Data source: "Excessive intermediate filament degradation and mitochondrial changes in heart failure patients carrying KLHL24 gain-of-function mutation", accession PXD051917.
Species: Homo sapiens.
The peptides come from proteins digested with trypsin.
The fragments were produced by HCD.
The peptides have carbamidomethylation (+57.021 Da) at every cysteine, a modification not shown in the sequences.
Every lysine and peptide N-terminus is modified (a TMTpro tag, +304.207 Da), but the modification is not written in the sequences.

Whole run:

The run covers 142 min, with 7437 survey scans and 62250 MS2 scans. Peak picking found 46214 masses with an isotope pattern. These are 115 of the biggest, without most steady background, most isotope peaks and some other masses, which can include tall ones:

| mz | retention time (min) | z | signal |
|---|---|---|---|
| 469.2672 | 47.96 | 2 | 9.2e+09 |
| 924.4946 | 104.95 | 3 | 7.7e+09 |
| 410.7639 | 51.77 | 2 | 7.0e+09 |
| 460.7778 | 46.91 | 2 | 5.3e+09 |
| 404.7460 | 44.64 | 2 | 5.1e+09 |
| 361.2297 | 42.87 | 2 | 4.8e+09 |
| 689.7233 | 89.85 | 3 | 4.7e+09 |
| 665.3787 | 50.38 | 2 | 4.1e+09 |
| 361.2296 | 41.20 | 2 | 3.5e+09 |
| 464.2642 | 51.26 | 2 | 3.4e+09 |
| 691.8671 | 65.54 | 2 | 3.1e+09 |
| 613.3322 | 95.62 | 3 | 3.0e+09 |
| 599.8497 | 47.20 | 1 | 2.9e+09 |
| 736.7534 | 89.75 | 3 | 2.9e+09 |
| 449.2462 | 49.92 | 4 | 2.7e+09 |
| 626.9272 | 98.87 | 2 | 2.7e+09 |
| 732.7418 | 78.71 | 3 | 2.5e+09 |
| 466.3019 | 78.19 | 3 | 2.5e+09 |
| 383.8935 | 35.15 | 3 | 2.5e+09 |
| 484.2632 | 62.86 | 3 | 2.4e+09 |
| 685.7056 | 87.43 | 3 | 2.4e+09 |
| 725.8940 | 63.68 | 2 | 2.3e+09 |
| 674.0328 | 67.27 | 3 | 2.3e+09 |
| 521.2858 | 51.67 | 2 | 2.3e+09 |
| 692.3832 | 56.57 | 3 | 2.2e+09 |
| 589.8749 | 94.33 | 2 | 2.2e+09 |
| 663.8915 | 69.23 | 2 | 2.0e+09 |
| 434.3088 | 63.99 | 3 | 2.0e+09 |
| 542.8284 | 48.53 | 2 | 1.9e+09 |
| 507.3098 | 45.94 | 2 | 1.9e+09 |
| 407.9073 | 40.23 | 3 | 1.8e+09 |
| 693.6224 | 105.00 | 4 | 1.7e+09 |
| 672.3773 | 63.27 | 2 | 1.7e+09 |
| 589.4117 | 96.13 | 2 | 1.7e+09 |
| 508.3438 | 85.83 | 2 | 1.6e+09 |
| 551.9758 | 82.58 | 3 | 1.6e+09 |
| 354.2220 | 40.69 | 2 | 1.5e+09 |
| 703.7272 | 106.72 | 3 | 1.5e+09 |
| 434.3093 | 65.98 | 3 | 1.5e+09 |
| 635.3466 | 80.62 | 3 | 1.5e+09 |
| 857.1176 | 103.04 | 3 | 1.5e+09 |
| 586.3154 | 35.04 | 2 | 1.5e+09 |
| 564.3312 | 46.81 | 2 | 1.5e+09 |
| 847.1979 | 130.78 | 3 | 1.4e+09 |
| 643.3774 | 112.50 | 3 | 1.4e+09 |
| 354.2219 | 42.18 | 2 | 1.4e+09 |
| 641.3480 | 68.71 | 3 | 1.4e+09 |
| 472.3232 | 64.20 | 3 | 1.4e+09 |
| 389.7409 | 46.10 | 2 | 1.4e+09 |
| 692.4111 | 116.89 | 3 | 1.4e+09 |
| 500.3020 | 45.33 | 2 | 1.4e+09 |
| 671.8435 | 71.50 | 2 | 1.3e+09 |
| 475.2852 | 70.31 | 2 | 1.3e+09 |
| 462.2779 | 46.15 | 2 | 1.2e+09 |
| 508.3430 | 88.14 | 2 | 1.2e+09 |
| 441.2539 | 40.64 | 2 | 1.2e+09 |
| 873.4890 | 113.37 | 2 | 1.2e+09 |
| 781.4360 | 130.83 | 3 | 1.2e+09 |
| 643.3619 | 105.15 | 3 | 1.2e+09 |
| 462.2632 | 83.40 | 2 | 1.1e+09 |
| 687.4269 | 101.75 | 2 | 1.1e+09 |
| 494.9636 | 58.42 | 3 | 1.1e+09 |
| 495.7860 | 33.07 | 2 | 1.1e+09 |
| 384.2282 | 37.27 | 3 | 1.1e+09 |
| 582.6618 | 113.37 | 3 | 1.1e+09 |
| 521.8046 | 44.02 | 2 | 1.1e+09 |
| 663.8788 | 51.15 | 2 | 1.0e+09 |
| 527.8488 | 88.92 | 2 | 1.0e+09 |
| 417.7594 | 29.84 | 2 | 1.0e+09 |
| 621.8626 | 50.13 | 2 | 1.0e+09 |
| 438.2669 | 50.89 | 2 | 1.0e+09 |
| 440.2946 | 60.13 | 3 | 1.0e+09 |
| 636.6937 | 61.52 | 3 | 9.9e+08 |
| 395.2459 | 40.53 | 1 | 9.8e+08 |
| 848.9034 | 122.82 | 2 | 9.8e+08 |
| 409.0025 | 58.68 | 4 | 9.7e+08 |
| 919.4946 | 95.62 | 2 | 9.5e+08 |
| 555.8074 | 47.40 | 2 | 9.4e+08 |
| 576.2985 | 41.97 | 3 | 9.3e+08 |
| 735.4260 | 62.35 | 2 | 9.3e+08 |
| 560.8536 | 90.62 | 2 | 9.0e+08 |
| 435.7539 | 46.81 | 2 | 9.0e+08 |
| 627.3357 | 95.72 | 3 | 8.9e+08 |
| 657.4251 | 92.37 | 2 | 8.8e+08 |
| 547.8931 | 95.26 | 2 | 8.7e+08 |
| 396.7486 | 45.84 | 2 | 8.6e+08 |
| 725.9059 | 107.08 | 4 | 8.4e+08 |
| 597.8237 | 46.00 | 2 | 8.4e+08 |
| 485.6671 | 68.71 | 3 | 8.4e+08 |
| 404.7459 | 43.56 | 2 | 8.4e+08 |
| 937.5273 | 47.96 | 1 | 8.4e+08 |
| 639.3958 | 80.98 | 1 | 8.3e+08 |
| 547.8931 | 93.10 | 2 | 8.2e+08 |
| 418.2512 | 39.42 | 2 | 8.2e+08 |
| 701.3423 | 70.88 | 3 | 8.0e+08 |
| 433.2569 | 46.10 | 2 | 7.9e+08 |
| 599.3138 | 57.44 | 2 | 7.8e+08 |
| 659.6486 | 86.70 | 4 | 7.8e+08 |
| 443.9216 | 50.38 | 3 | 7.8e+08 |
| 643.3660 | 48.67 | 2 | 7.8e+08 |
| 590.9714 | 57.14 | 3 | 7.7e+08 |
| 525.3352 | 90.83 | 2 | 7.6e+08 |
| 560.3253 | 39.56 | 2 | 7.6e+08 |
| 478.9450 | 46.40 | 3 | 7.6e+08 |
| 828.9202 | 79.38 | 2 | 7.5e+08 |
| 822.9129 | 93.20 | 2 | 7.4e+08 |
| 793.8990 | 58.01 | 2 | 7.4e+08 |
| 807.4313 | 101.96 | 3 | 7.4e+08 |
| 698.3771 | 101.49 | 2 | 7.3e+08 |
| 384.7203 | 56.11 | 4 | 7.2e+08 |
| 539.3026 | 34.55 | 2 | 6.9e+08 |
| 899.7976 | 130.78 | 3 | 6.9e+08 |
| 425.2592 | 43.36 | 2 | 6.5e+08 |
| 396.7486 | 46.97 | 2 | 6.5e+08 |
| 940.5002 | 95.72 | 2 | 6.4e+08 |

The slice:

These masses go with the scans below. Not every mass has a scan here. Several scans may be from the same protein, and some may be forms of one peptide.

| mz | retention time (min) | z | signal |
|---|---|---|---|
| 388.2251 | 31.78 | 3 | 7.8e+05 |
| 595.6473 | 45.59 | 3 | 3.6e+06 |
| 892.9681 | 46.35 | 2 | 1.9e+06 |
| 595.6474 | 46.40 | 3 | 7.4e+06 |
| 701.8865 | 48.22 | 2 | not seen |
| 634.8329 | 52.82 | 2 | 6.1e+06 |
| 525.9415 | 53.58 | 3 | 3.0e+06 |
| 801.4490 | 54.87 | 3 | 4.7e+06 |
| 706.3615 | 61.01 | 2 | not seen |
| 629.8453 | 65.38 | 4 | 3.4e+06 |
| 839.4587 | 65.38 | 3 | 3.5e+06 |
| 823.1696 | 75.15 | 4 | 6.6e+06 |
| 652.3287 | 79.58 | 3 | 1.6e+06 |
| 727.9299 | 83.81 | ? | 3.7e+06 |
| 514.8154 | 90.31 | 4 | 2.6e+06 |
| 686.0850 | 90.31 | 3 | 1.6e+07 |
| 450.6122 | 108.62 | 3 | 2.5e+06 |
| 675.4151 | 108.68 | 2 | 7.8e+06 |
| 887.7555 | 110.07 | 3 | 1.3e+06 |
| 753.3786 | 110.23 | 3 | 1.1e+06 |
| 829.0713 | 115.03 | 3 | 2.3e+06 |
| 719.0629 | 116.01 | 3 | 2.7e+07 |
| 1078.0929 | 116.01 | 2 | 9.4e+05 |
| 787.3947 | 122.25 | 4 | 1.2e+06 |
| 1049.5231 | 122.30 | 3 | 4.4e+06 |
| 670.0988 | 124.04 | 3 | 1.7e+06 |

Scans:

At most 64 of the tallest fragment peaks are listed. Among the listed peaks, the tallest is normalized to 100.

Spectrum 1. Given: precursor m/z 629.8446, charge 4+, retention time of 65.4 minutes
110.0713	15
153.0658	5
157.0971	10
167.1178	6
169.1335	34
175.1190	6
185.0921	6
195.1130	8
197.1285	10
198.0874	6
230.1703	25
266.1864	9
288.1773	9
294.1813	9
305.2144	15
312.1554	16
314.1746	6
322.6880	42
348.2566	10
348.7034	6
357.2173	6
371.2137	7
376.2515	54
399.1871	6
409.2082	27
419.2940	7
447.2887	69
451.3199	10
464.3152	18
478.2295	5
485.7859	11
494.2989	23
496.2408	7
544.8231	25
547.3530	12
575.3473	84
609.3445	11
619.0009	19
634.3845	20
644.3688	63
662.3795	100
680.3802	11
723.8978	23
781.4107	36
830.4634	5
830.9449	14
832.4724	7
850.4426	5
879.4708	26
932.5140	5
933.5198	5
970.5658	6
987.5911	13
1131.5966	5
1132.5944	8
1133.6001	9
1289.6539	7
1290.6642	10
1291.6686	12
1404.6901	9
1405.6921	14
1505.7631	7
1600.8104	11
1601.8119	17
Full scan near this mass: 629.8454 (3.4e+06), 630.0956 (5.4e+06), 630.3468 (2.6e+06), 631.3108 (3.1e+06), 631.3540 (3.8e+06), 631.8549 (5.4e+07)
Assigned peaks: b4+ = 662.38 | b3+ = 575.35 | b2+ = 447.29 | b4-H2O+ = 644.37 | b1+ = 376.25 | y12++ = 781.41 | int(PV-CO) = 169.13 | int(PPVD) = 409.21 | y14++ = 879.47 | y7++ = 544.82 | y11++ = 723.90 | y6++ = 494.30 | a4+ = 634.38 | y15+++ = 619.00 | int(PVD) = 312.16 | intact tag = 305.21 | y13++ = 830.94 | y6+ = 987.59 | a3+ = 547.35 | y10++ = 680.38 | y8++ = 609.34 | y6-NH3++ = 485.79 | a1+ = 348.26 | int(SP-CO) = 157.10 | int(PV) = 197.13 | y1+ = 451.32 | int(PPV) = 294.18 | int(PP) = 195.11 | int(PPVDS) = 496.24 | a2+ = 419.29 | int(PP-CO) = 167.12 | y6-NH3+ = 970.57 | int(SP) = 185.09 | int(PVDS) = 399.19
Candidate peptides:
  AAQSPPVDSAAETPPREGK 99%

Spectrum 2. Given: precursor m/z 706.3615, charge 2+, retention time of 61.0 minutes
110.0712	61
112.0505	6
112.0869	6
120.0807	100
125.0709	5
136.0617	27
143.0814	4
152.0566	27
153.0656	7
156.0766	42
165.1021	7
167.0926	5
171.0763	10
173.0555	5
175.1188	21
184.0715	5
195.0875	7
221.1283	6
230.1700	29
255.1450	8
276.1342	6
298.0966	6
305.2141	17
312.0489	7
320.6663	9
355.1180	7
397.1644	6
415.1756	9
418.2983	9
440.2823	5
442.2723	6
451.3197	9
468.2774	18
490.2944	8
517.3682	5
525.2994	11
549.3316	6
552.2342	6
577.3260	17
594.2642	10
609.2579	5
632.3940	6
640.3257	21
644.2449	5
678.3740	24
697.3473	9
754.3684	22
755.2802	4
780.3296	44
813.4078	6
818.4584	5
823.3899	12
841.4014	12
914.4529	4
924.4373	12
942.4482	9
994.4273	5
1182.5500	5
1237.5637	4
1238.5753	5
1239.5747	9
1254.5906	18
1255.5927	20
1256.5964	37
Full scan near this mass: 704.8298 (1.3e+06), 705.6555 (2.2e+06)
Assigned peaks: y7+ = 780.33 | y1+ = 175.12 | intact tag = 305.21 | y5+ = 594.26 | b1+ = 418.30 | b3+ = 632.39 | immonium R-NH3 = 112.09 | y9+ = 994.43 | b2+ = 517.37 | b5+ = 818.46
Candidate peptides:
  LVDGECSTAR 90%

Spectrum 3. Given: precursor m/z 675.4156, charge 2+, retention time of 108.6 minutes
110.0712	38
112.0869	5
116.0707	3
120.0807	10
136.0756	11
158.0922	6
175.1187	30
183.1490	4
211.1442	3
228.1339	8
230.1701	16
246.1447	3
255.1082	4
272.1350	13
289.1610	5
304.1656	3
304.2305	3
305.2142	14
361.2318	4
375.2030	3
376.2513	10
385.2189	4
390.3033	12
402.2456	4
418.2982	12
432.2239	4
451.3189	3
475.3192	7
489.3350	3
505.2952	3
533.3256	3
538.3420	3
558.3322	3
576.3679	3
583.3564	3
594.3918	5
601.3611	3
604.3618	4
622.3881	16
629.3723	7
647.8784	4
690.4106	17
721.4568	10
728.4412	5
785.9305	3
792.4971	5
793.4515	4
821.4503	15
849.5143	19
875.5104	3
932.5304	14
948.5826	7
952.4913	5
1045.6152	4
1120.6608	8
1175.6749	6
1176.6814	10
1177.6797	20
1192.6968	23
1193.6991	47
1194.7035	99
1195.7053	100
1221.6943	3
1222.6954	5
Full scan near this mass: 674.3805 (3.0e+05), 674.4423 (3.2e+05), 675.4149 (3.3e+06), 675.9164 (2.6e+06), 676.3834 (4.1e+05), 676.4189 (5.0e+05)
Assigned peaks: y1+ = 175.12 | b6+ = 849.51 | b3+ = 622.39 | intact tag = 305.21 | y9+ = 932.53 | y2-NH3+ = 272.14 | a1+ = 390.30 | b1+ = 418.30 | immonium F = 120.08 | b4+ = 721.46 | int(VAG) = 228.13 | b2+ = 475.32 | y6+ = 629.37 | b7+ = 948.58 | y1-NH3+ = 158.09 | immonium R-NH3 = 112.09 | y7+ = 728.44 | a3+ = 594.39 | b5+ = 792.50 | y2+ = 289.16 | y3+ = 402.25 | y3-NH3+ = 385.22 | y5+ = 558.33 | y8+ = 875.51 | int(GFVA) = 375.20 | int(GFV) = 304.17
Candidate peptides:
  LGFVAGVINR 99%

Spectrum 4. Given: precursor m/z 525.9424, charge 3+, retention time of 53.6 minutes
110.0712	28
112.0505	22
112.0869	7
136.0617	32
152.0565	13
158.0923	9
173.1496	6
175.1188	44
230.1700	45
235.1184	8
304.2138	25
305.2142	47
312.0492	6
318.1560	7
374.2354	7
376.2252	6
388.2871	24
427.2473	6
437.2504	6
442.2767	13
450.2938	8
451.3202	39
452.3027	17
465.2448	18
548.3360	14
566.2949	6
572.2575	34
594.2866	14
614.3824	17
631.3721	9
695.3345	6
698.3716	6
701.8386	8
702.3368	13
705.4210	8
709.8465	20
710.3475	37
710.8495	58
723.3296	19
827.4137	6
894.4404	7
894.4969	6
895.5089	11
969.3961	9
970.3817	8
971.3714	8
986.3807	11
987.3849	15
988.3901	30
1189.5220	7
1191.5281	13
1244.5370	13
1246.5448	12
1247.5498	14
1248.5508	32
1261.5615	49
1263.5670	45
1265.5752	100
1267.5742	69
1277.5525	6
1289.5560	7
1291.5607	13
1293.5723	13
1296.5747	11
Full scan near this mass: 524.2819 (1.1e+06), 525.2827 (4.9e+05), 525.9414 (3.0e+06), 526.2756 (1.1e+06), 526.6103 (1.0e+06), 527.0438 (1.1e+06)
Assigned peaks: intact tag = 305.21 | y1+ = 451.32 | y2++ = 304.21 | b3+ = 723.33 | b1+ = 465.24 | b2+ = 594.29 | b5+ = 969.40 | y3-NH3+ = 705.42 | immonium R-NH3 = 112.09 | y4++ = 427.25 | a1+ = 437.25 | a2+ = 566.29 | a3+ = 695.33
Candidate peptides:
  CEEMDRK 90%

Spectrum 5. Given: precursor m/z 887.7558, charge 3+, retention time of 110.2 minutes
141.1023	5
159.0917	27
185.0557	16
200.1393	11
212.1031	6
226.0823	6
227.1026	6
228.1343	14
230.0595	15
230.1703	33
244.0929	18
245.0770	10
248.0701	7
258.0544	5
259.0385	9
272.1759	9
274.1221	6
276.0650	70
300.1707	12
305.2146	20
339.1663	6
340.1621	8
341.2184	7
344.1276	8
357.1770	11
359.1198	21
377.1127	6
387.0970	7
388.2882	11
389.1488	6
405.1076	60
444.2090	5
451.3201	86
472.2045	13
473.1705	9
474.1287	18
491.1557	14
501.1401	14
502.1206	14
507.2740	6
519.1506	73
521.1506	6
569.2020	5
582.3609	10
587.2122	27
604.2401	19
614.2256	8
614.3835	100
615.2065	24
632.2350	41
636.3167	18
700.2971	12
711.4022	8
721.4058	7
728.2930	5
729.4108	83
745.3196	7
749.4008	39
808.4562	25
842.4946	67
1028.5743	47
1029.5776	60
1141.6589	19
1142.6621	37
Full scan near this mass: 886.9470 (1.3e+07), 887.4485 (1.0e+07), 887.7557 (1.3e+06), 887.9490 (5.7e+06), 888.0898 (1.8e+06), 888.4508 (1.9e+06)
Assigned peaks: y1+ = 451.32 | b4+ = 749.40 | immonium W = 159.09 | y4+ = 808.46 | intact tag = 305.21 | b3+ = 636.32 | y2+ = 582.36 | y3+ = 711.40 | a4+ = 721.41 | b2+ = 507.27
Candidate peptides:
  SDELPNQMSMDDWPEMK 90%

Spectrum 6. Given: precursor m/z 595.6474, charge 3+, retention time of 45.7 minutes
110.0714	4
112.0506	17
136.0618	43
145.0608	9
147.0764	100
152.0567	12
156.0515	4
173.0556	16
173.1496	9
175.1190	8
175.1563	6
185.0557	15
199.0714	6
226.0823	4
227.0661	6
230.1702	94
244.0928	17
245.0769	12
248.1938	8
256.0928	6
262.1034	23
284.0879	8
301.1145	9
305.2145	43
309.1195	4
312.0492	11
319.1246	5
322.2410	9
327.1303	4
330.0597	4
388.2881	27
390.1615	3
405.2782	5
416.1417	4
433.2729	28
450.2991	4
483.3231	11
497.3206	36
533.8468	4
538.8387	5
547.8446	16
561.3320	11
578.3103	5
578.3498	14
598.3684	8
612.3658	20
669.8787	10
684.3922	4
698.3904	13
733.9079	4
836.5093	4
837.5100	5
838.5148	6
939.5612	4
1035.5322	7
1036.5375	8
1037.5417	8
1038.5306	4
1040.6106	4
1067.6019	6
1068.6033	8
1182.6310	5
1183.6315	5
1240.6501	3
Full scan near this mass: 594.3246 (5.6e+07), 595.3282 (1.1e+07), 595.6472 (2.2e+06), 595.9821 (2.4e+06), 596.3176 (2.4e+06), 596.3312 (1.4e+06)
Assigned peaks: y1+ = 147.08 | intact tag = 305.21 | b3++ = 497.32 | b1+ = 433.27 | y2+ = 262.10 | b5++ = 612.37 | y2-H2O+ = 244.09 | b4++ = 547.84 | b7++ = 698.39 | y2-NH3+ = 245.08 | b2+ = 561.33 | b6++ = 669.88 | y3-H2O+ = 301.11 | b4-H2O++ = 538.84 | y3+ = 319.12 | a1+ = 405.28 | b8++ = 733.91 | y4+ = 390.16
Candidate peptides:
  QQKTEN[+0.9840]GAGDQ 99%

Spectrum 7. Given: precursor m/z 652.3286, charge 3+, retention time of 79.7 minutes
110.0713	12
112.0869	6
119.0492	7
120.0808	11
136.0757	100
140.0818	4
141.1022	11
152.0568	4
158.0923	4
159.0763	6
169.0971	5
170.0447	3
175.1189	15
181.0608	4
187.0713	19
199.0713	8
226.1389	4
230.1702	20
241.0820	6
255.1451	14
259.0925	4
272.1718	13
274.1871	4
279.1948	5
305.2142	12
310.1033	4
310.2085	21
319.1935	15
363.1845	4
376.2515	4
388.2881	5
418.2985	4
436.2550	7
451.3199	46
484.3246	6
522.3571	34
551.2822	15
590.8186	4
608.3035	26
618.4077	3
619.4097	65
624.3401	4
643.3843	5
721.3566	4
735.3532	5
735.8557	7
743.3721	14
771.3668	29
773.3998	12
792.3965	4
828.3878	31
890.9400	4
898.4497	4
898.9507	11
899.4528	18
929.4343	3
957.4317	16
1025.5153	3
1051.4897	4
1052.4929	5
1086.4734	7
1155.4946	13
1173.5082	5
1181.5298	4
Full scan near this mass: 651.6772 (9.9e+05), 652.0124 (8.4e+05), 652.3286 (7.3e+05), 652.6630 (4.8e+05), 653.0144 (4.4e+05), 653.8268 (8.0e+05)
Assigned peaks: immonium Y = 136.08 | y3+ = 619.41 | y1+ = 451.32 | y2+ = 522.36 | b5+ = 828.39 | b4+ = 771.37 | b3+ = 608.30 | y3++ = 310.21 | int(GE) = 187.07 | b6+ = 957.43 | b2+ = 551.28 | a4+ = 743.37 | b8-H2O+ = 1155.49 | intact tag = 305.21 | int(PA-CO) = 141.10 | b7+ = 1086.47 | b1+ = 436.26 | int(GE-CO) = 159.08 | int(EE-H2O) = 241.08 | int(PA) = 169.10 | b8+ = 1173.51 | int(EE) = 259.09 | a6+ = 929.43
Candidate peptides:
  MDGYGEESYPAK 99%

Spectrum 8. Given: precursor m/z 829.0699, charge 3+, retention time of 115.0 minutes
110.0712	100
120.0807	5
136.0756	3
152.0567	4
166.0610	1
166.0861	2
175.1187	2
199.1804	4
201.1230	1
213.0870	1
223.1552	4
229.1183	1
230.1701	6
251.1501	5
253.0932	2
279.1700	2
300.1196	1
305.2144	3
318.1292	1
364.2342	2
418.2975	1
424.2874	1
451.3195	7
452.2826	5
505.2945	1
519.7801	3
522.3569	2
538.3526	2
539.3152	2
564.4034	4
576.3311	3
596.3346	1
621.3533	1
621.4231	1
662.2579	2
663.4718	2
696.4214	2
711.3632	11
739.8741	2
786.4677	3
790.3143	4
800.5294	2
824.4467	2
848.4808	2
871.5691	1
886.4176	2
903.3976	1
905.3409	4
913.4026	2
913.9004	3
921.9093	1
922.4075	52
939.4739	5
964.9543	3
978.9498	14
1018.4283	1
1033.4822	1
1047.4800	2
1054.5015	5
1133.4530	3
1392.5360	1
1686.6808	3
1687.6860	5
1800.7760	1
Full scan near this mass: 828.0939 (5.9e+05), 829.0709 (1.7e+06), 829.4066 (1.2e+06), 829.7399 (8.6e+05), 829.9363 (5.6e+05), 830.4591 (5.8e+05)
Assigned peaks: immonium H = 110.07 | b13++ = 922.41 | b14++ = 978.95 | b4+ = 711.36 | immonium F = 120.08 | b7+ = 1054.50 | b6+ = 939.47 | b1+ = 452.28 | int(LH) = 251.15 | int(LH-CO) = 223.16 | intact tag = 305.21 | b13-NH3++ = 913.90 | b13-H2O++ = 913.40 | b5+ = 824.45 | int(LHI) = 364.23 | b2+ = 539.32 | b15++ = 1047.48 | y2+ = 279.17 | y1+ = 166.09 | int(DL) = 229.12 | b3+ = 596.33 | int(DL-CO) = 201.12 | a1+ = 424.29
Candidate peptides:
  FSGDLDDQTCREDLHILF 99%

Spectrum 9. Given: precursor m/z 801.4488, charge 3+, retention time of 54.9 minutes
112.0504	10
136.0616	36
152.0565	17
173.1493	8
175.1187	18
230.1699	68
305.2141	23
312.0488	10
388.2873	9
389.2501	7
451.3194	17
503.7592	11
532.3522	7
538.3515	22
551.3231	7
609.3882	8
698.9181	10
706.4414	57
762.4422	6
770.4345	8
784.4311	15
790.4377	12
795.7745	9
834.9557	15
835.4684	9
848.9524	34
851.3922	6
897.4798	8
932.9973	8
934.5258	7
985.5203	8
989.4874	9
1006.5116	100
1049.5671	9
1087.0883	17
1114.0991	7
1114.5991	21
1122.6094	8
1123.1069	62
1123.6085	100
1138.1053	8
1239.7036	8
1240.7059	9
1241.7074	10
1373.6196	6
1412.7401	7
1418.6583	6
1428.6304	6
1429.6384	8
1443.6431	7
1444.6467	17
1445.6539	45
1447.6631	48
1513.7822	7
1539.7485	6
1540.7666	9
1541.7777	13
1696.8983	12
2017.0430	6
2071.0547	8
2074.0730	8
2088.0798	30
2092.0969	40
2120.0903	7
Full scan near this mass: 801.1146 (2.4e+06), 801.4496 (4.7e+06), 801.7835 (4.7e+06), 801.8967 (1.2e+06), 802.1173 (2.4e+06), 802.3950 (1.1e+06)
Assigned peaks: b6+ = 1006.51 | y4+ = 706.44 | b9++ = 848.95 | intact tag = 305.21 | y2+ = 538.35 | y1+ = 451.32 | b8++ = 784.43 | b4+ = 790.44 | b9+ = 1696.90 | b6++ = 503.76 | y7++ = 698.92 | b6-NH3+ = 989.49 | precursor-NH3+++ = 795.77 | b10++ = 897.48 | b11++ = 933.00 | y3+ = 609.39 | b2+ = 532.35 | a4+ = 762.44
Candidate peptides:
  AREETDKEEPASK 99%

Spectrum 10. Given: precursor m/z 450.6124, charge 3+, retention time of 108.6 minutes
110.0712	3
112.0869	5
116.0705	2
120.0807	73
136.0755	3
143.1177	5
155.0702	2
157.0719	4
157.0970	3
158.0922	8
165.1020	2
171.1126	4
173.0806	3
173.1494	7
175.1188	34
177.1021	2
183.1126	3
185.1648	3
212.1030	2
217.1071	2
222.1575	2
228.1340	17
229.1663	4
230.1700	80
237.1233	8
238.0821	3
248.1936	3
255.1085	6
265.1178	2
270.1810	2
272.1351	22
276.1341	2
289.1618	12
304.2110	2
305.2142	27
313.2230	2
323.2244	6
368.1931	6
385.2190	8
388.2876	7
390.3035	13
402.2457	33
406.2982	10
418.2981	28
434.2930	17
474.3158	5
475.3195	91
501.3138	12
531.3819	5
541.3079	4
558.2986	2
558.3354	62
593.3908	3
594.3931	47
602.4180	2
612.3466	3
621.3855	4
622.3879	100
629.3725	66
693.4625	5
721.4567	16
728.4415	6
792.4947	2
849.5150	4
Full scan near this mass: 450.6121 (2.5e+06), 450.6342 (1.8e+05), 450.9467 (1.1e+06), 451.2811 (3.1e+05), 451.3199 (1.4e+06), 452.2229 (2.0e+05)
Same neutral mass as scan 3, at another charge and at about the same time. Shared peaks include that scan's b5+, b6+, y1+, y2+, y3+, y5+, y6+ and y7+.
Assigned peaks: b3+ = 622.39 | b2+ = 475.32 | immonium F = 120.08 | y6+ = 629.37 | y5+ = 558.34 | a3+ = 594.39 | y1+ = 175.12 | y3+ = 402.25 | b1+ = 418.30 | intact tag = 305.21 | y2-NH3+ = 272.14 | int(IN) = 228.13 | b4+ = 721.46 | a1+ = 390.30 | y4+ = 501.31 | y2+ = 289.16 | y1-NH3+ = 158.09 | y3-NH3+ = 385.22 | y7+ = 728.44 | int(VA-CO) = 143.12 | a4+ = 693.46 | immonium R-NH3 = 112.09 | int(VA) = 171.11 | b6+ = 849.52 | y5-NH3+ = 541.31 | int(GV) = 157.10 | y6-NH3+ = 612.35 | int(GVI) = 270.18 | b5+ = 792.49
Candidate peptides:
  LGFVAGVINR 99%

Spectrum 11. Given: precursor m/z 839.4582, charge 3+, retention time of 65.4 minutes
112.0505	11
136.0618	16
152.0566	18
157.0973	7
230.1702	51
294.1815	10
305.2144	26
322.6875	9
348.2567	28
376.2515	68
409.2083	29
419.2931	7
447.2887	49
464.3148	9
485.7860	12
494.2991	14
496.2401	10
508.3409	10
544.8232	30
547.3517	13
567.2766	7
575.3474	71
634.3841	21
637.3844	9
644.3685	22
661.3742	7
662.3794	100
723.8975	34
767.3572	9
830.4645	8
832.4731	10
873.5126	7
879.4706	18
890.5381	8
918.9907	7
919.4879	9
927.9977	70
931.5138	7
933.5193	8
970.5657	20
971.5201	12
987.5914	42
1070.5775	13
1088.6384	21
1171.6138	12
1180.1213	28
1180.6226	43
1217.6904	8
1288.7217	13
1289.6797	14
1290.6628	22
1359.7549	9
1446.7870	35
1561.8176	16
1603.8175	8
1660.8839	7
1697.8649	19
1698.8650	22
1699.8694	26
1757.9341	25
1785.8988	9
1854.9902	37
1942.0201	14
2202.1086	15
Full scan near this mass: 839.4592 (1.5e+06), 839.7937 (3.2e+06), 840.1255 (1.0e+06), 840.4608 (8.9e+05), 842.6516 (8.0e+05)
The same neutral mass as scan 1, in a different charge state and at about the same time. Recurring here: scan 1's b2+, b3+, b4+, y6+, y6++, y7++, y11++ and y14++.
Assigned peaks: b4+ = 662.38 | b3+ = 575.35 | y15++ = 928.00 | b1+ = 376.25 | b2+ = 447.29 | y6+ = 987.59 | y15+ = 1854.99 | y11+ = 1446.79 | y11++ = 723.90 | y7++ = 544.82 | int(PPVD) = 409.21 | a1+ = 348.26 | intact tag = 305.21 | y14+ = 1757.93 | b4-H2O+ = 644.37 | y7+ = 1088.64 | a4+ = 634.38 | y6-NH3+ = 970.57 | y14++ = 879.47 | y12+ = 1561.82 | y6++ = 494.30 | y16+ = 1942.02 | b8+ = 1070.58 | y9+ = 1288.72 | a3+ = 547.35 | y16++ = 971.52 | y6-NH3++ = 485.79 | y2+ = 508.34 | int(PPV) = 294.18 | int(PPVDS) = 496.24 | y15-NH3++ = 919.49 | y3+ = 637.38 | y10+ = 1359.75 | y8+ = 1217.69 | y5+ = 890.54 | y13+ = 1660.88 | int(PPVDSA) = 567.28 | y15-H2O++ = 918.99 | y5-NH3+ = 873.51 | a2+ = 419.29
Candidate peptides:
  AAQSPPVDSAAETPPREGK 99%

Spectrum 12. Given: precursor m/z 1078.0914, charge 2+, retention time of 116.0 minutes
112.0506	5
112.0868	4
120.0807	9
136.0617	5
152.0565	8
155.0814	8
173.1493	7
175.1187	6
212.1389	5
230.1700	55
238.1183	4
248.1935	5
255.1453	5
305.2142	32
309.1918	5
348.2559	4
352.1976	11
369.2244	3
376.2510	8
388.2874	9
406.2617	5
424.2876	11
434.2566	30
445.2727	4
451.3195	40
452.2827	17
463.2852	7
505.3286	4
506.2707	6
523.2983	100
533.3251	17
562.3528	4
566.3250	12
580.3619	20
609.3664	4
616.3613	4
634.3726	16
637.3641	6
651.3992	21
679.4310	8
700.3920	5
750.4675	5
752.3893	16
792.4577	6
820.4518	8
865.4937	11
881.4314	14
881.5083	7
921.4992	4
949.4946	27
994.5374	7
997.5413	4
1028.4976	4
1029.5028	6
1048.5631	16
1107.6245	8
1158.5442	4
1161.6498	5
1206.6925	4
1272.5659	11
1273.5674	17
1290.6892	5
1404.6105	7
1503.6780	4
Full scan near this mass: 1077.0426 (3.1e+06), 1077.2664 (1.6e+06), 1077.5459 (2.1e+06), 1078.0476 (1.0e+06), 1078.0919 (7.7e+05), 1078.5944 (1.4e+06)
Assigned peaks: y1+ = 451.32 | intact tag = 305.21 | b1+ = 434.26 | b5+ = 949.49 | y2+ = 580.36 | b2+ = 533.33 | b3+ = 634.37 | b6+ = 1048.56 | y5+ = 865.49 | y3+ = 679.43 | b4+ = 820.45 | y7+ = 1107.62 | y6+ = 994.54 | a4+ = 792.46 | b7+ = 1161.65 | b8+ = 1290.69 | a1+ = 406.26 | b3-H2O+ = 616.36 | a2+ = 505.33 | y8+ = 1206.69 | y2-H2O+ = 562.35 | a5+ = 921.50
Candidate peptides:
  EVTWEVLEGEVEK 99%
Probably co-isolated: FNADEFEDMVAEK [z=2] - b2+ = 566.33 | b3+ = 637.36 | y3+ = 651.40 | y4+ = 750.47 | b4+ = 752.39 | b5+ = 881.43 | y5+ = 881.51 | b6+ = 1028.50 | b8+ = 1272.57

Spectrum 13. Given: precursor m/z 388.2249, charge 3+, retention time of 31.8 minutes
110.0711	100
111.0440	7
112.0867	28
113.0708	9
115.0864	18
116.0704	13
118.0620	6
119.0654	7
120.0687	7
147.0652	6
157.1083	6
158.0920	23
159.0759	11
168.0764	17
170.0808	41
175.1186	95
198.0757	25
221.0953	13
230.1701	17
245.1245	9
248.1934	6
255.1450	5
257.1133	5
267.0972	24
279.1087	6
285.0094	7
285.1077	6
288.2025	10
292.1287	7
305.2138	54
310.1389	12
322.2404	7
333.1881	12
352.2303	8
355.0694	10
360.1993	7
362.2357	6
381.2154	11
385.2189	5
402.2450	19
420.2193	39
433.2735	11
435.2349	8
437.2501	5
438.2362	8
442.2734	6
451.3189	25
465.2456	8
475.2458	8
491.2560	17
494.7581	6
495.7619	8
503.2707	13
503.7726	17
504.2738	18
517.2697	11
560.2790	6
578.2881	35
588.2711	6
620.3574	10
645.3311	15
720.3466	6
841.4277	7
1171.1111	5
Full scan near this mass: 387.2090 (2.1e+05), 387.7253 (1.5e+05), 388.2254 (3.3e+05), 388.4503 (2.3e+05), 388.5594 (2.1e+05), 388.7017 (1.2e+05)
Assigned peaks: y1+ = 175.12 | intact tag = 305.21 | immonium R-NH3 = 112.09 | y1-NH3+ = 158.09 | y3+ = 402.25 | y5+ = 645.33 | b4++ = 381.22 | y4+ = 517.27 | y2+ = 288.20 | b5++ = 438.24 | b1+ = 362.24 | y1-H2O+ = 157.11 | y3-NH3+ = 385.22
Candidate peptides:
  GRQDNIR 99%

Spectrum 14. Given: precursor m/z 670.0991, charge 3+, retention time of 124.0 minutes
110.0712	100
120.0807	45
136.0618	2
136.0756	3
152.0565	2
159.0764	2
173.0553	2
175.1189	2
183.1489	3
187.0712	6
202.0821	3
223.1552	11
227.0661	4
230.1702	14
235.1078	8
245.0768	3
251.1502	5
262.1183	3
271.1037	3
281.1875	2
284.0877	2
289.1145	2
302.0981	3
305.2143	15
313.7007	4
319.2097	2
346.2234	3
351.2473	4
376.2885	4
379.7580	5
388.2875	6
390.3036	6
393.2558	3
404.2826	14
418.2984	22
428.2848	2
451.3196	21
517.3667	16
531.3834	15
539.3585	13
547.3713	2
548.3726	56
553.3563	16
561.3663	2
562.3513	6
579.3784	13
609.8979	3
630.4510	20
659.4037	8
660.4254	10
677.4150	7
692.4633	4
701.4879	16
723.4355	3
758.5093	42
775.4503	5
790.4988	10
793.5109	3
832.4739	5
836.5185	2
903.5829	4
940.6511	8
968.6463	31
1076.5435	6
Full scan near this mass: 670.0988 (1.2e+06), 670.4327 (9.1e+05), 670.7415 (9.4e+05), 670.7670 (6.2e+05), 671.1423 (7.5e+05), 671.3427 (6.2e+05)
Assigned peaks: immonium H = 110.07 | y2+ = 548.37 | b5+ = 758.51 | b7+ = 968.65 | y1+ = 451.32 | b3+ = 630.45 | b2+ = 517.37 | b8++ = 553.36 | b4+ = 701.49 | intact tag = 305.21 | b1+ = 404.28 | int(LH-CO) = 223.16 | y4+ = 790.50 | a7+ = 940.65 | y3-H2O+ = 659.40 | y3+ = 677.42 | int(LH) = 251.15 | a1+ = 376.29 | y5+ = 903.58 | b9++ = 609.90
Candidate peptides:
  VLLAGPLHILEPK 99%

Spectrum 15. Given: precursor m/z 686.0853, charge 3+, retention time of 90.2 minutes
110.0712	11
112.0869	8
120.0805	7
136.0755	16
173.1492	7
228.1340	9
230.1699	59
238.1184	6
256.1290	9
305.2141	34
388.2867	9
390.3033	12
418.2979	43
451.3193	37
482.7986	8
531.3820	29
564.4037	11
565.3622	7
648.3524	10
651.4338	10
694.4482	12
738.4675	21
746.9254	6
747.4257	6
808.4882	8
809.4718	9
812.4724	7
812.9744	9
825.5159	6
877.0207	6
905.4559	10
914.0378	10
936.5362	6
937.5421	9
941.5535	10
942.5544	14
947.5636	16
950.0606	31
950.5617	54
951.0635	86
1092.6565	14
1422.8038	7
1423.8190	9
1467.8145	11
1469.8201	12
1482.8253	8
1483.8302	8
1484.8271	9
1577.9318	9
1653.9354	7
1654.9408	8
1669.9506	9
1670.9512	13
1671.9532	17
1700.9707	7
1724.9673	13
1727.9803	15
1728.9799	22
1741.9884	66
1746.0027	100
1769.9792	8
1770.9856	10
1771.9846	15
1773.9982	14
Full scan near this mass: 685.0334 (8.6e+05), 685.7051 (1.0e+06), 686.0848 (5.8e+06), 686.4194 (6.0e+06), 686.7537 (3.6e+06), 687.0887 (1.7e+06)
Assigned peaks: b1+ = 418.30 | y1+ = 451.32 | intact tag = 305.21 | b2+ = 531.38 | y4+ = 738.47 | b5-NH3+ = 947.56 | immonium Y = 136.08 | y8+ = 1092.66 | a1+ = 390.30 | b3+ = 694.45 | y2+ = 564.40 | y3+ = 651.43 | int(PGT) = 256.13 | b5++ = 482.80 | immonium R-NH3 = 112.09 | b4+ = 808.49 | b11++ isotope = 747.43 | int(PGT-H2O) = 238.12 | b11++ = 746.93
Candidate peptides:
  LLYNRPGTVSSLK 99%

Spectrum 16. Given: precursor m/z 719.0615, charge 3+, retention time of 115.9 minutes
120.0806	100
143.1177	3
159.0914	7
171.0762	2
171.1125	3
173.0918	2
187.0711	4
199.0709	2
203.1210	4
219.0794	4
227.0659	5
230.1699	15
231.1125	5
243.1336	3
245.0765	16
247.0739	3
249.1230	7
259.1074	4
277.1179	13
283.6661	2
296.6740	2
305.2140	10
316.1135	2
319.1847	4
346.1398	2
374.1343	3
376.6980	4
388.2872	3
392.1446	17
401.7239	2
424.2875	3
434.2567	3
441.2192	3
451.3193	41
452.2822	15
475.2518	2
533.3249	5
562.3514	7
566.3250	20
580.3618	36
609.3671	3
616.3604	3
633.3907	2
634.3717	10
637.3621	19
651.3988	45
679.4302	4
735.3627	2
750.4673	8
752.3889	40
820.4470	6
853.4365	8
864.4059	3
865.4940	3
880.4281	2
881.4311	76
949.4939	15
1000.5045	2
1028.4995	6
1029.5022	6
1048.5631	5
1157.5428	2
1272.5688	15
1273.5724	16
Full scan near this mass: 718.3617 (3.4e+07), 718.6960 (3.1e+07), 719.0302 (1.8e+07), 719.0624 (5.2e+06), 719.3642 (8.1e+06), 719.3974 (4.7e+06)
The same neutral mass as scan 12, at another charge and at about the same time. The peaks in common include that scan's b3+, b4+, b5+, b6+, y1+, y2+, y3+ and y5+.
Assigned peaks: y1+ = 451.32 | y2+ = 580.36 | b5+ = 949.49 | b3+ = 634.37 | intact tag = 305.21 | y2-H2O+ = 562.35 | immonium W = 159.09 | b4+ = 820.45 | b6+ = 1048.56 | b2+ = 533.32 | y3+ = 679.43 | b3-H2O+ = 616.36 | y5+ = 865.49 | b1+ = 434.26 | int(EGE) = 316.11
Candidate peptides:
  EVTWEVLEGEVEK 99%
Probably co-isolated: FNADEFEDMVAEK [z=3] - b2+ = 566.33 | b3+ = 637.36 | y3+ = 651.40 | y4+ = 750.47 | b4+ = 752.39 | b5+ = 881.43 | b6+ = 1028.50 | b7+ = 1157.54 | b8+ = 1272.57

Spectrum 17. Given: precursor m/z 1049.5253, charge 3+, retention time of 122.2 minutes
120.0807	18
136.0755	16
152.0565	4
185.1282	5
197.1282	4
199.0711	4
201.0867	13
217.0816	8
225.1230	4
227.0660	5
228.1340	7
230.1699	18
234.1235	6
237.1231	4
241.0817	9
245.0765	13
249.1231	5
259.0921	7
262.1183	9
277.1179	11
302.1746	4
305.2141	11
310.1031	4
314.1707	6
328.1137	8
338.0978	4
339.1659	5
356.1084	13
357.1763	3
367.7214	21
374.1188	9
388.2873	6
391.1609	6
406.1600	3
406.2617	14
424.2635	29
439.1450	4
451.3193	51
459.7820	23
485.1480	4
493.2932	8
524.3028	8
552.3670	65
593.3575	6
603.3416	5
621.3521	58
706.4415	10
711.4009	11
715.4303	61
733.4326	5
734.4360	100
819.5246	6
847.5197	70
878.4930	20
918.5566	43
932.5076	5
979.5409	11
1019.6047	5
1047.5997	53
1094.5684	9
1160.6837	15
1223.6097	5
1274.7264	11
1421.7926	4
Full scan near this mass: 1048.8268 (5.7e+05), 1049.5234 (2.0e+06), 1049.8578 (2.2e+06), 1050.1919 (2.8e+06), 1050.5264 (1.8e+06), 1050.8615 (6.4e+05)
Assigned peaks: b4+ = 734.44 | b5+ = 847.52 | y2+ = 552.37 | y3+ = 715.43 | b3+ = 621.35 | b7+ = 1047.60 | y1+ = 451.32 | b6+ = 918.56 | y4+ = 878.49 | immonium F = 120.08 | immonium Y = 136.08 | b8+ = 1160.68 | b1+ = 406.26 | int(EED-H2O) = 356.11 | int(AE) = 201.09 | int(ED) = 245.08 | b9+ = 1274.73 | int(FE) = 277.12 | intact tag = 305.21 | y5+ = 979.54 | a4+ = 706.44 | int(EE-H2O) = 241.08 | y6+ = 1094.57 | int(EED) = 374.12 | int(NF) = 262.12 | b2+ = 493.29 | int(DT) = 217.08 | int(EE) = 259.09 | int(LN) = 228.13 | int(NF-CO) = 234.12 | a3+ = 593.36 | a5+ = 819.52 | int(LAE) = 314.17 | int(NFE) = 391.16 | b3-H2O+ = 603.34 | int(FE-CO) = 249.12 | int(ED-H2O) = 227.07 | a7+ = 1019.60 | y7+ = 1223.61 | int(LA) = 185.13 | int(ELN-H2O) = 339.17 | int(DT-H2O) = 199.07 | b10+ = 1421.79 | int(ELN) = 357.18 | int(FEE) = 406.16
Candidate peptides:
  TSQLLAELNFEEDEEDTYYTK 99%

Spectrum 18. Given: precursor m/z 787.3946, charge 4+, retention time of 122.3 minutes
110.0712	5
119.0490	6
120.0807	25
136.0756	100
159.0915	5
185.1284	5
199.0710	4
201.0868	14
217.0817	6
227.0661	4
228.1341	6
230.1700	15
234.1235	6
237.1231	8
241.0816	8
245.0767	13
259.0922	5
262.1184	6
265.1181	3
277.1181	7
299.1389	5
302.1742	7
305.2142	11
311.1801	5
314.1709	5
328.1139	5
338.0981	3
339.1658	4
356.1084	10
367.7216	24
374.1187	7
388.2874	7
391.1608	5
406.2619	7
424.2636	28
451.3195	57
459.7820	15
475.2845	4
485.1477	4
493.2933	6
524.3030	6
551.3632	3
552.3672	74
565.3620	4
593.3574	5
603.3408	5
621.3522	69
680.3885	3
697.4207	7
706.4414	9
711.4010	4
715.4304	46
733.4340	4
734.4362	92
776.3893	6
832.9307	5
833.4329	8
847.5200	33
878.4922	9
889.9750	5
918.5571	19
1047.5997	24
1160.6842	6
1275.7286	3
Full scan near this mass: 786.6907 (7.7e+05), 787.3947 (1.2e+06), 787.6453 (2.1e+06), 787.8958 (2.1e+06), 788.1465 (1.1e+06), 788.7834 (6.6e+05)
The same neutral mass as scan 17, in a different charge state and at about the same time. Recurring here: that scan's b5+, b6+, b7+, b8+, y1+, y2+, y3+ and y4+.
Assigned peaks: immonium Y = 136.08 | b4+ = 734.44 | y2+ = 552.37 | b3+ = 621.35 | y1+ = 451.32 | y3+ = 715.43 | b5+ = 847.52 | immonium F = 120.08 | b7+ = 1047.60 | b6+ = 918.56 | int(AE) = 201.09 | int(ED) = 245.08 | intact tag = 305.21 | int(EED-H2O) = 356.11 | y4+ = 878.49 | a4+ = 706.44 | int(TY-CO) = 237.12 | int(EE-H2O) = 241.08 | b1+ = 406.26 | int(EED) = 374.12 | y3-H2O+ = 697.42 | int(FE) = 277.12 | int(NF) = 262.12 | int(DT) = 217.08 | int(LN) = 228.13 | b2+ = 493.29 | b8+ = 1160.68 | int(NF-CO) = 234.12 | int(EE) = 259.09 | int(LAE) = 314.17 | int(LA) = 185.13 | a3+ = 593.36 | b3-H2O+ = 603.34 | int(NFE) = 391.16 | int(ED-H2O) = 227.07 | int(DT-H2O) = 199.07 | b2-H2O+ = 475.28 | int(TY) = 265.12
Candidate peptides:
  TSQLLAELNFEEDEEDTYYTK 99%

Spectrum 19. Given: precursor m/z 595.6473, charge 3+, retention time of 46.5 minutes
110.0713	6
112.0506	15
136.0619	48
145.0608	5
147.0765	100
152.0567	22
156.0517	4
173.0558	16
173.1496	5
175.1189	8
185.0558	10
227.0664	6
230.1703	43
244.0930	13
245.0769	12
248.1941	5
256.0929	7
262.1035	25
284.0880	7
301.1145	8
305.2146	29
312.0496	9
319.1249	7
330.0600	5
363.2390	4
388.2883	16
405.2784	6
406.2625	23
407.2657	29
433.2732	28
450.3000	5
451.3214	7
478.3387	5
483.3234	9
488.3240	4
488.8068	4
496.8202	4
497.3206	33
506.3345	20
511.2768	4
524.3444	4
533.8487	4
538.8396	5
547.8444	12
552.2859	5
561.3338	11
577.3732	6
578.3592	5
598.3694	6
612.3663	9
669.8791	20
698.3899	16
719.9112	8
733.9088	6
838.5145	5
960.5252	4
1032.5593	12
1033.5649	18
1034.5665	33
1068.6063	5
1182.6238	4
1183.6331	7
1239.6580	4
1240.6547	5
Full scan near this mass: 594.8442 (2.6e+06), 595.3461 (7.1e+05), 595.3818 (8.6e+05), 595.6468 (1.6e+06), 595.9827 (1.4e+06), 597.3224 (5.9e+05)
The same precursor as scan 6. Shared peaks include scan 6's b4++, b5++, b6++, b7++, b8++, y1+, y2+ and y3+.
Assigned peaks: y1+ = 147.08 | b3++ = 497.32 | intact tag = 305.21 | b1+ = 433.27 | y2+ = 262.10 | b6++ = 669.88 | b7++ = 698.39 | y2-H2O+ = 244.09 | y2-NH3+ = 245.08 | b4++ = 547.84 | b2+ = 561.33 | b5++ = 612.37 | y3-H2O+ = 301.11 | y3+ = 319.12 | a1+ = 405.28 | b8++ = 733.91 | b4-H2O++ = 538.84 | b3-NH3++ = 488.81
Candidate peptides:
  QQKTEN[+0.9840]GAGDQ 99%

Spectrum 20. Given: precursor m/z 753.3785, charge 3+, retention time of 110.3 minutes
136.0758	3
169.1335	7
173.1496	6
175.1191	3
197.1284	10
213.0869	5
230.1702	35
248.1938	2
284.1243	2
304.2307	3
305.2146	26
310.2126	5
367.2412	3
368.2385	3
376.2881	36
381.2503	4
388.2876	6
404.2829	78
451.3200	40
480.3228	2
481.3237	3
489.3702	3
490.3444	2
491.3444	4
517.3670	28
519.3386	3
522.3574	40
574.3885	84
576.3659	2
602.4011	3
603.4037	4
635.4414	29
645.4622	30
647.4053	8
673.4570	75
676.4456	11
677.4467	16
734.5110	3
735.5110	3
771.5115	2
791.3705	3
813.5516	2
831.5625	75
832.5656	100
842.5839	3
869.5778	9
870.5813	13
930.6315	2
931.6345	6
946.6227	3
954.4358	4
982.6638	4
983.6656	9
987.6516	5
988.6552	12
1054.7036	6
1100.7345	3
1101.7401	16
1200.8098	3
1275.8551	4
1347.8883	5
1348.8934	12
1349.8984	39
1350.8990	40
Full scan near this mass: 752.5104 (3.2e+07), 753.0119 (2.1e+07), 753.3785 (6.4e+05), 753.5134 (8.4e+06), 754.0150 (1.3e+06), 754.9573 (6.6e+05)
Assigned peaks: intact tag = 305.21 | b4+ = 647.41 | y7+ = 954.44 | y1+ = 175.12 | y6+ = 791.37 | immonium Y = 136.08 | b3+ = 576.37
Candidate peptides:
  GLTAPDAEMLYMQEVER at M+1 35%

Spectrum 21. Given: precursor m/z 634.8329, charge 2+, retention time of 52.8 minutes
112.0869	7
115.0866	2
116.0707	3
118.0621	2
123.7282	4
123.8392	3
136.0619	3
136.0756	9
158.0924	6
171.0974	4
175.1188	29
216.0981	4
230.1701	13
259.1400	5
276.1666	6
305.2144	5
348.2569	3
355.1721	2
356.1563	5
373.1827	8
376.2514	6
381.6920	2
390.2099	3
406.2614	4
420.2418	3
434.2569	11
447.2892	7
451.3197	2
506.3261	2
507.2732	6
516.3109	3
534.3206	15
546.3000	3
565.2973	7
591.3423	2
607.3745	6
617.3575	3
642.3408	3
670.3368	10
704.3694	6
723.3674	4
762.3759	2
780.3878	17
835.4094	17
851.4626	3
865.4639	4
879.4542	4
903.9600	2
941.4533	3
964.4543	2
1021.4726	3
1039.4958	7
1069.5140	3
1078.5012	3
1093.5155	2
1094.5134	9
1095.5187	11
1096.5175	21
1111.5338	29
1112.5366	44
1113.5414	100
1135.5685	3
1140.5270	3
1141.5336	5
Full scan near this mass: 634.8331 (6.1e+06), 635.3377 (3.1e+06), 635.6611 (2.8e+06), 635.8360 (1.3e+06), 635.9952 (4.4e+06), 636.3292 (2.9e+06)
Assigned peaks: y1+ = 175.12 | y8+ = 835.41 | b5+ = 780.39 | b1+ = 434.26 | y3-NH3+ = 373.18 | immonium R-NH3 = 112.09 | b2+ = 565.30 | y2+ = 276.17 | y1-NH3+ = 158.09 | y7+ = 704.37 | y2-NH3+ = 259.14 | intact tag = 305.21 | b4+ = 723.37 | b6+ = 879.45 | a1+ = 406.26 | int(ASG) = 216.10 | y5+ = 546.30 | y3+ = 390.21 | a6+ = 851.46 | b5-H2O+ = 762.38
Candidate peptides:
  EMASGVNTR 99%

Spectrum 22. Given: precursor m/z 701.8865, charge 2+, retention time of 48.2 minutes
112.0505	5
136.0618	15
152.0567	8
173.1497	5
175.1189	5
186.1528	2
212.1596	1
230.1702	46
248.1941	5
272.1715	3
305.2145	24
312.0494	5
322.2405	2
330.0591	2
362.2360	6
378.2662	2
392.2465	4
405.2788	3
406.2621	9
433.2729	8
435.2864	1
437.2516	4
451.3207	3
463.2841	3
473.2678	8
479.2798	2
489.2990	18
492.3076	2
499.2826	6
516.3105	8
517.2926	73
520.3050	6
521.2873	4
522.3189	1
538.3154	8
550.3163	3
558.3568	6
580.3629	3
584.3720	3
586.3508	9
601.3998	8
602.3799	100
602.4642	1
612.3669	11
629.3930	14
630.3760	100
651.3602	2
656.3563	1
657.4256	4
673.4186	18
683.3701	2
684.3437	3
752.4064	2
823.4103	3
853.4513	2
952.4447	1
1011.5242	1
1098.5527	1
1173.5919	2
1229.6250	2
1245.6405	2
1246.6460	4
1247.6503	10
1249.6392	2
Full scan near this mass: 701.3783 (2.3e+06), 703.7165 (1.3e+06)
Assigned peaks: intact tag = 305.21 | b1+ = 392.25 | b6+ = 823.41 | y1+ = 451.32 | y2+ = 580.36 | b3+ = 550.32 | b2+ = 479.28 | y4+ = 752.41 | b4+ = 651.36 | y5+ = 853.45 | a3+ = 522.32 | b7+ = 952.44 | y7+ = 1011.52
Candidate peptides:
  SSATGDEK 90%

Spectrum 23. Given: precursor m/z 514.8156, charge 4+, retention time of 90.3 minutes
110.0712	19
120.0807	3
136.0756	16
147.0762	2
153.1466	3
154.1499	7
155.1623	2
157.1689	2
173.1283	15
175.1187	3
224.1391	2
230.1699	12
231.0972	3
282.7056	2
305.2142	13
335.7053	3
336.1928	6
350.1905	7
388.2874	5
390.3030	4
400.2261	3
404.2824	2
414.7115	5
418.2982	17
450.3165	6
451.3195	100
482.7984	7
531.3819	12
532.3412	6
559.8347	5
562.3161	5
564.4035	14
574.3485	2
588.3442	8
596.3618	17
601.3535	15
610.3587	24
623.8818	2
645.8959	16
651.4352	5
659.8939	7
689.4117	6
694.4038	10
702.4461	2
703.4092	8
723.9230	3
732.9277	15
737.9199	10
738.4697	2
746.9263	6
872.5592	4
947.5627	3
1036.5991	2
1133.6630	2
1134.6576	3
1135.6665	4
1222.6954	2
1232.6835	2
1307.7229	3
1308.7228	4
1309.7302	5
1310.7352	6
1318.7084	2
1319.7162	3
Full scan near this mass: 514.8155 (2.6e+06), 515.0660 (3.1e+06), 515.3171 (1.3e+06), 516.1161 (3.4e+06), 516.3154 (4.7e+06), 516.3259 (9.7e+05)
The same neutral mass as scan 15, at another charge and at about the same time. Shared peaks include that scan's b1+, b2+, b5++, b11++, y1+, y2+, y3+ and y4+.
Assigned peaks: y1+ = 451.32 | b8++ = 610.36 | b1+ = 418.30 | immonium Y = 136.08 | b8-H2O++ = 601.35 | y2+ = 564.40 | intact tag = 305.21 | b2+ = 531.38 | b10-H2O++ = 694.40 | b11-H2O++ = 737.92 | b10++ = 703.41 | b9++ = 659.89 | b5++ = 482.80 | b11++ = 746.93 | y3+ = 651.44 | b7++ = 559.83 | a1+ = 390.30 | b5-NH3+ = 947.56 | y4+ = 738.47 | y2++ = 282.71
Candidate peptides:
  LLYNRPGTVSSLK 99%

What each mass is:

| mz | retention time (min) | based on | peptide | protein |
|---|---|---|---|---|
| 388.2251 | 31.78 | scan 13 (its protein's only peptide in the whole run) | GRQDNIR | PURG (rests on one peptide) |
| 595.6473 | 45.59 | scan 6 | QQKTEN[+0.9840]GAGDQ | SSB |
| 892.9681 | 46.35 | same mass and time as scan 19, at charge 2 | QQKTEN[+0.9840]GAGDQ | SSB |
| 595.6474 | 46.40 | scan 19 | QQKTEN[+0.9840]GAGDQ | SSB |
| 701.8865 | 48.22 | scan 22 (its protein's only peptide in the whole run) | SSATGDEK | DEPDC5 (rests on one peptide) |
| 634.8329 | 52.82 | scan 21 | EMASGVNTR | ATP6V0A1 |
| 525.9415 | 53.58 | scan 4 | CEEMDRK | ATP6V0A1 |
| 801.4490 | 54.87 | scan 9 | AREETDKEEPASK | SSB |
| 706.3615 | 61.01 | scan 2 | LVDGECSTAR | PTPN21 |
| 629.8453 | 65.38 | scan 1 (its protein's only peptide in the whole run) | AAQSPPVDSAAETPPREGK | HSPB3 (rests on one peptide) |
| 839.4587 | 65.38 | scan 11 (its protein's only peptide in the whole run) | AAQSPPVDSAAETPPREGK | HSPB3 (rests on one peptide) |
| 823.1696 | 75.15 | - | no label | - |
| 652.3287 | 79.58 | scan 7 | MDGYGEESYPAK | PTPN21 |
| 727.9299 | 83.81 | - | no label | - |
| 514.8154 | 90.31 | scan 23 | LLYNRPGTVSSLK | DEK |
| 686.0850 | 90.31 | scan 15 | LLYNRPGTVSSLK | DEK |
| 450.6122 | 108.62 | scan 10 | LGFVAGVINR | ATP6V0A1 |
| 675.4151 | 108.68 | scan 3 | LGFVAGVINR | ATP6V0A1 |
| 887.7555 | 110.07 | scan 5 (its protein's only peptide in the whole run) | SDELPNQMSMDDWPEMK | AMACR (rests on one peptide) |
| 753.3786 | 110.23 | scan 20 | GLTAPDAEMLYMQEVER at M+1 (only a guess) | PTPN21, if the peptide is right |
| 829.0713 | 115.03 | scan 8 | FSGDLDDQTCREDLHILF | SSB |
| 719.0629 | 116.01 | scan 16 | EVTWEVLEGEVEK | SSB |
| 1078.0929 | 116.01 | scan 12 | EVTWEVLEGEVEK | SSB |
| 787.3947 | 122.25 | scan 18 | TSQLLAELNFEEDEEDTYYTK | UPF1 |
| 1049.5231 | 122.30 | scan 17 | TSQLLAELNFEEDEEDTYYTK | UPF1 |
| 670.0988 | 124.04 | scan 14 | VLLAGPLHILEPK | PTPN21 |

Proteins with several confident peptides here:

- Scans 2, 7 and 14: 3 peptides of Tyrosine-protein phosphatase non-receptor type 21 (PTPN21, Q16825). These scans cover residues 214-225, 749-761 and 908-917 of its 1174 residues. Scan 20 may belong here too.
- Scans 3, 4, 10 and 21: 3 peptides of V-type proton ATPase 116 kDa subunit a 1 (ATP6V0A1, Q93050). These scans cover residues 58-64, 168-177 and 256-264 of its 837 residues.
- Scans 6, 8, 9, 12, 16 and 19: 4 peptides of Lupus La protein (SSB, P05455). These scans cover residues 236-253, 300-312 and 385-408 of its 408 residues.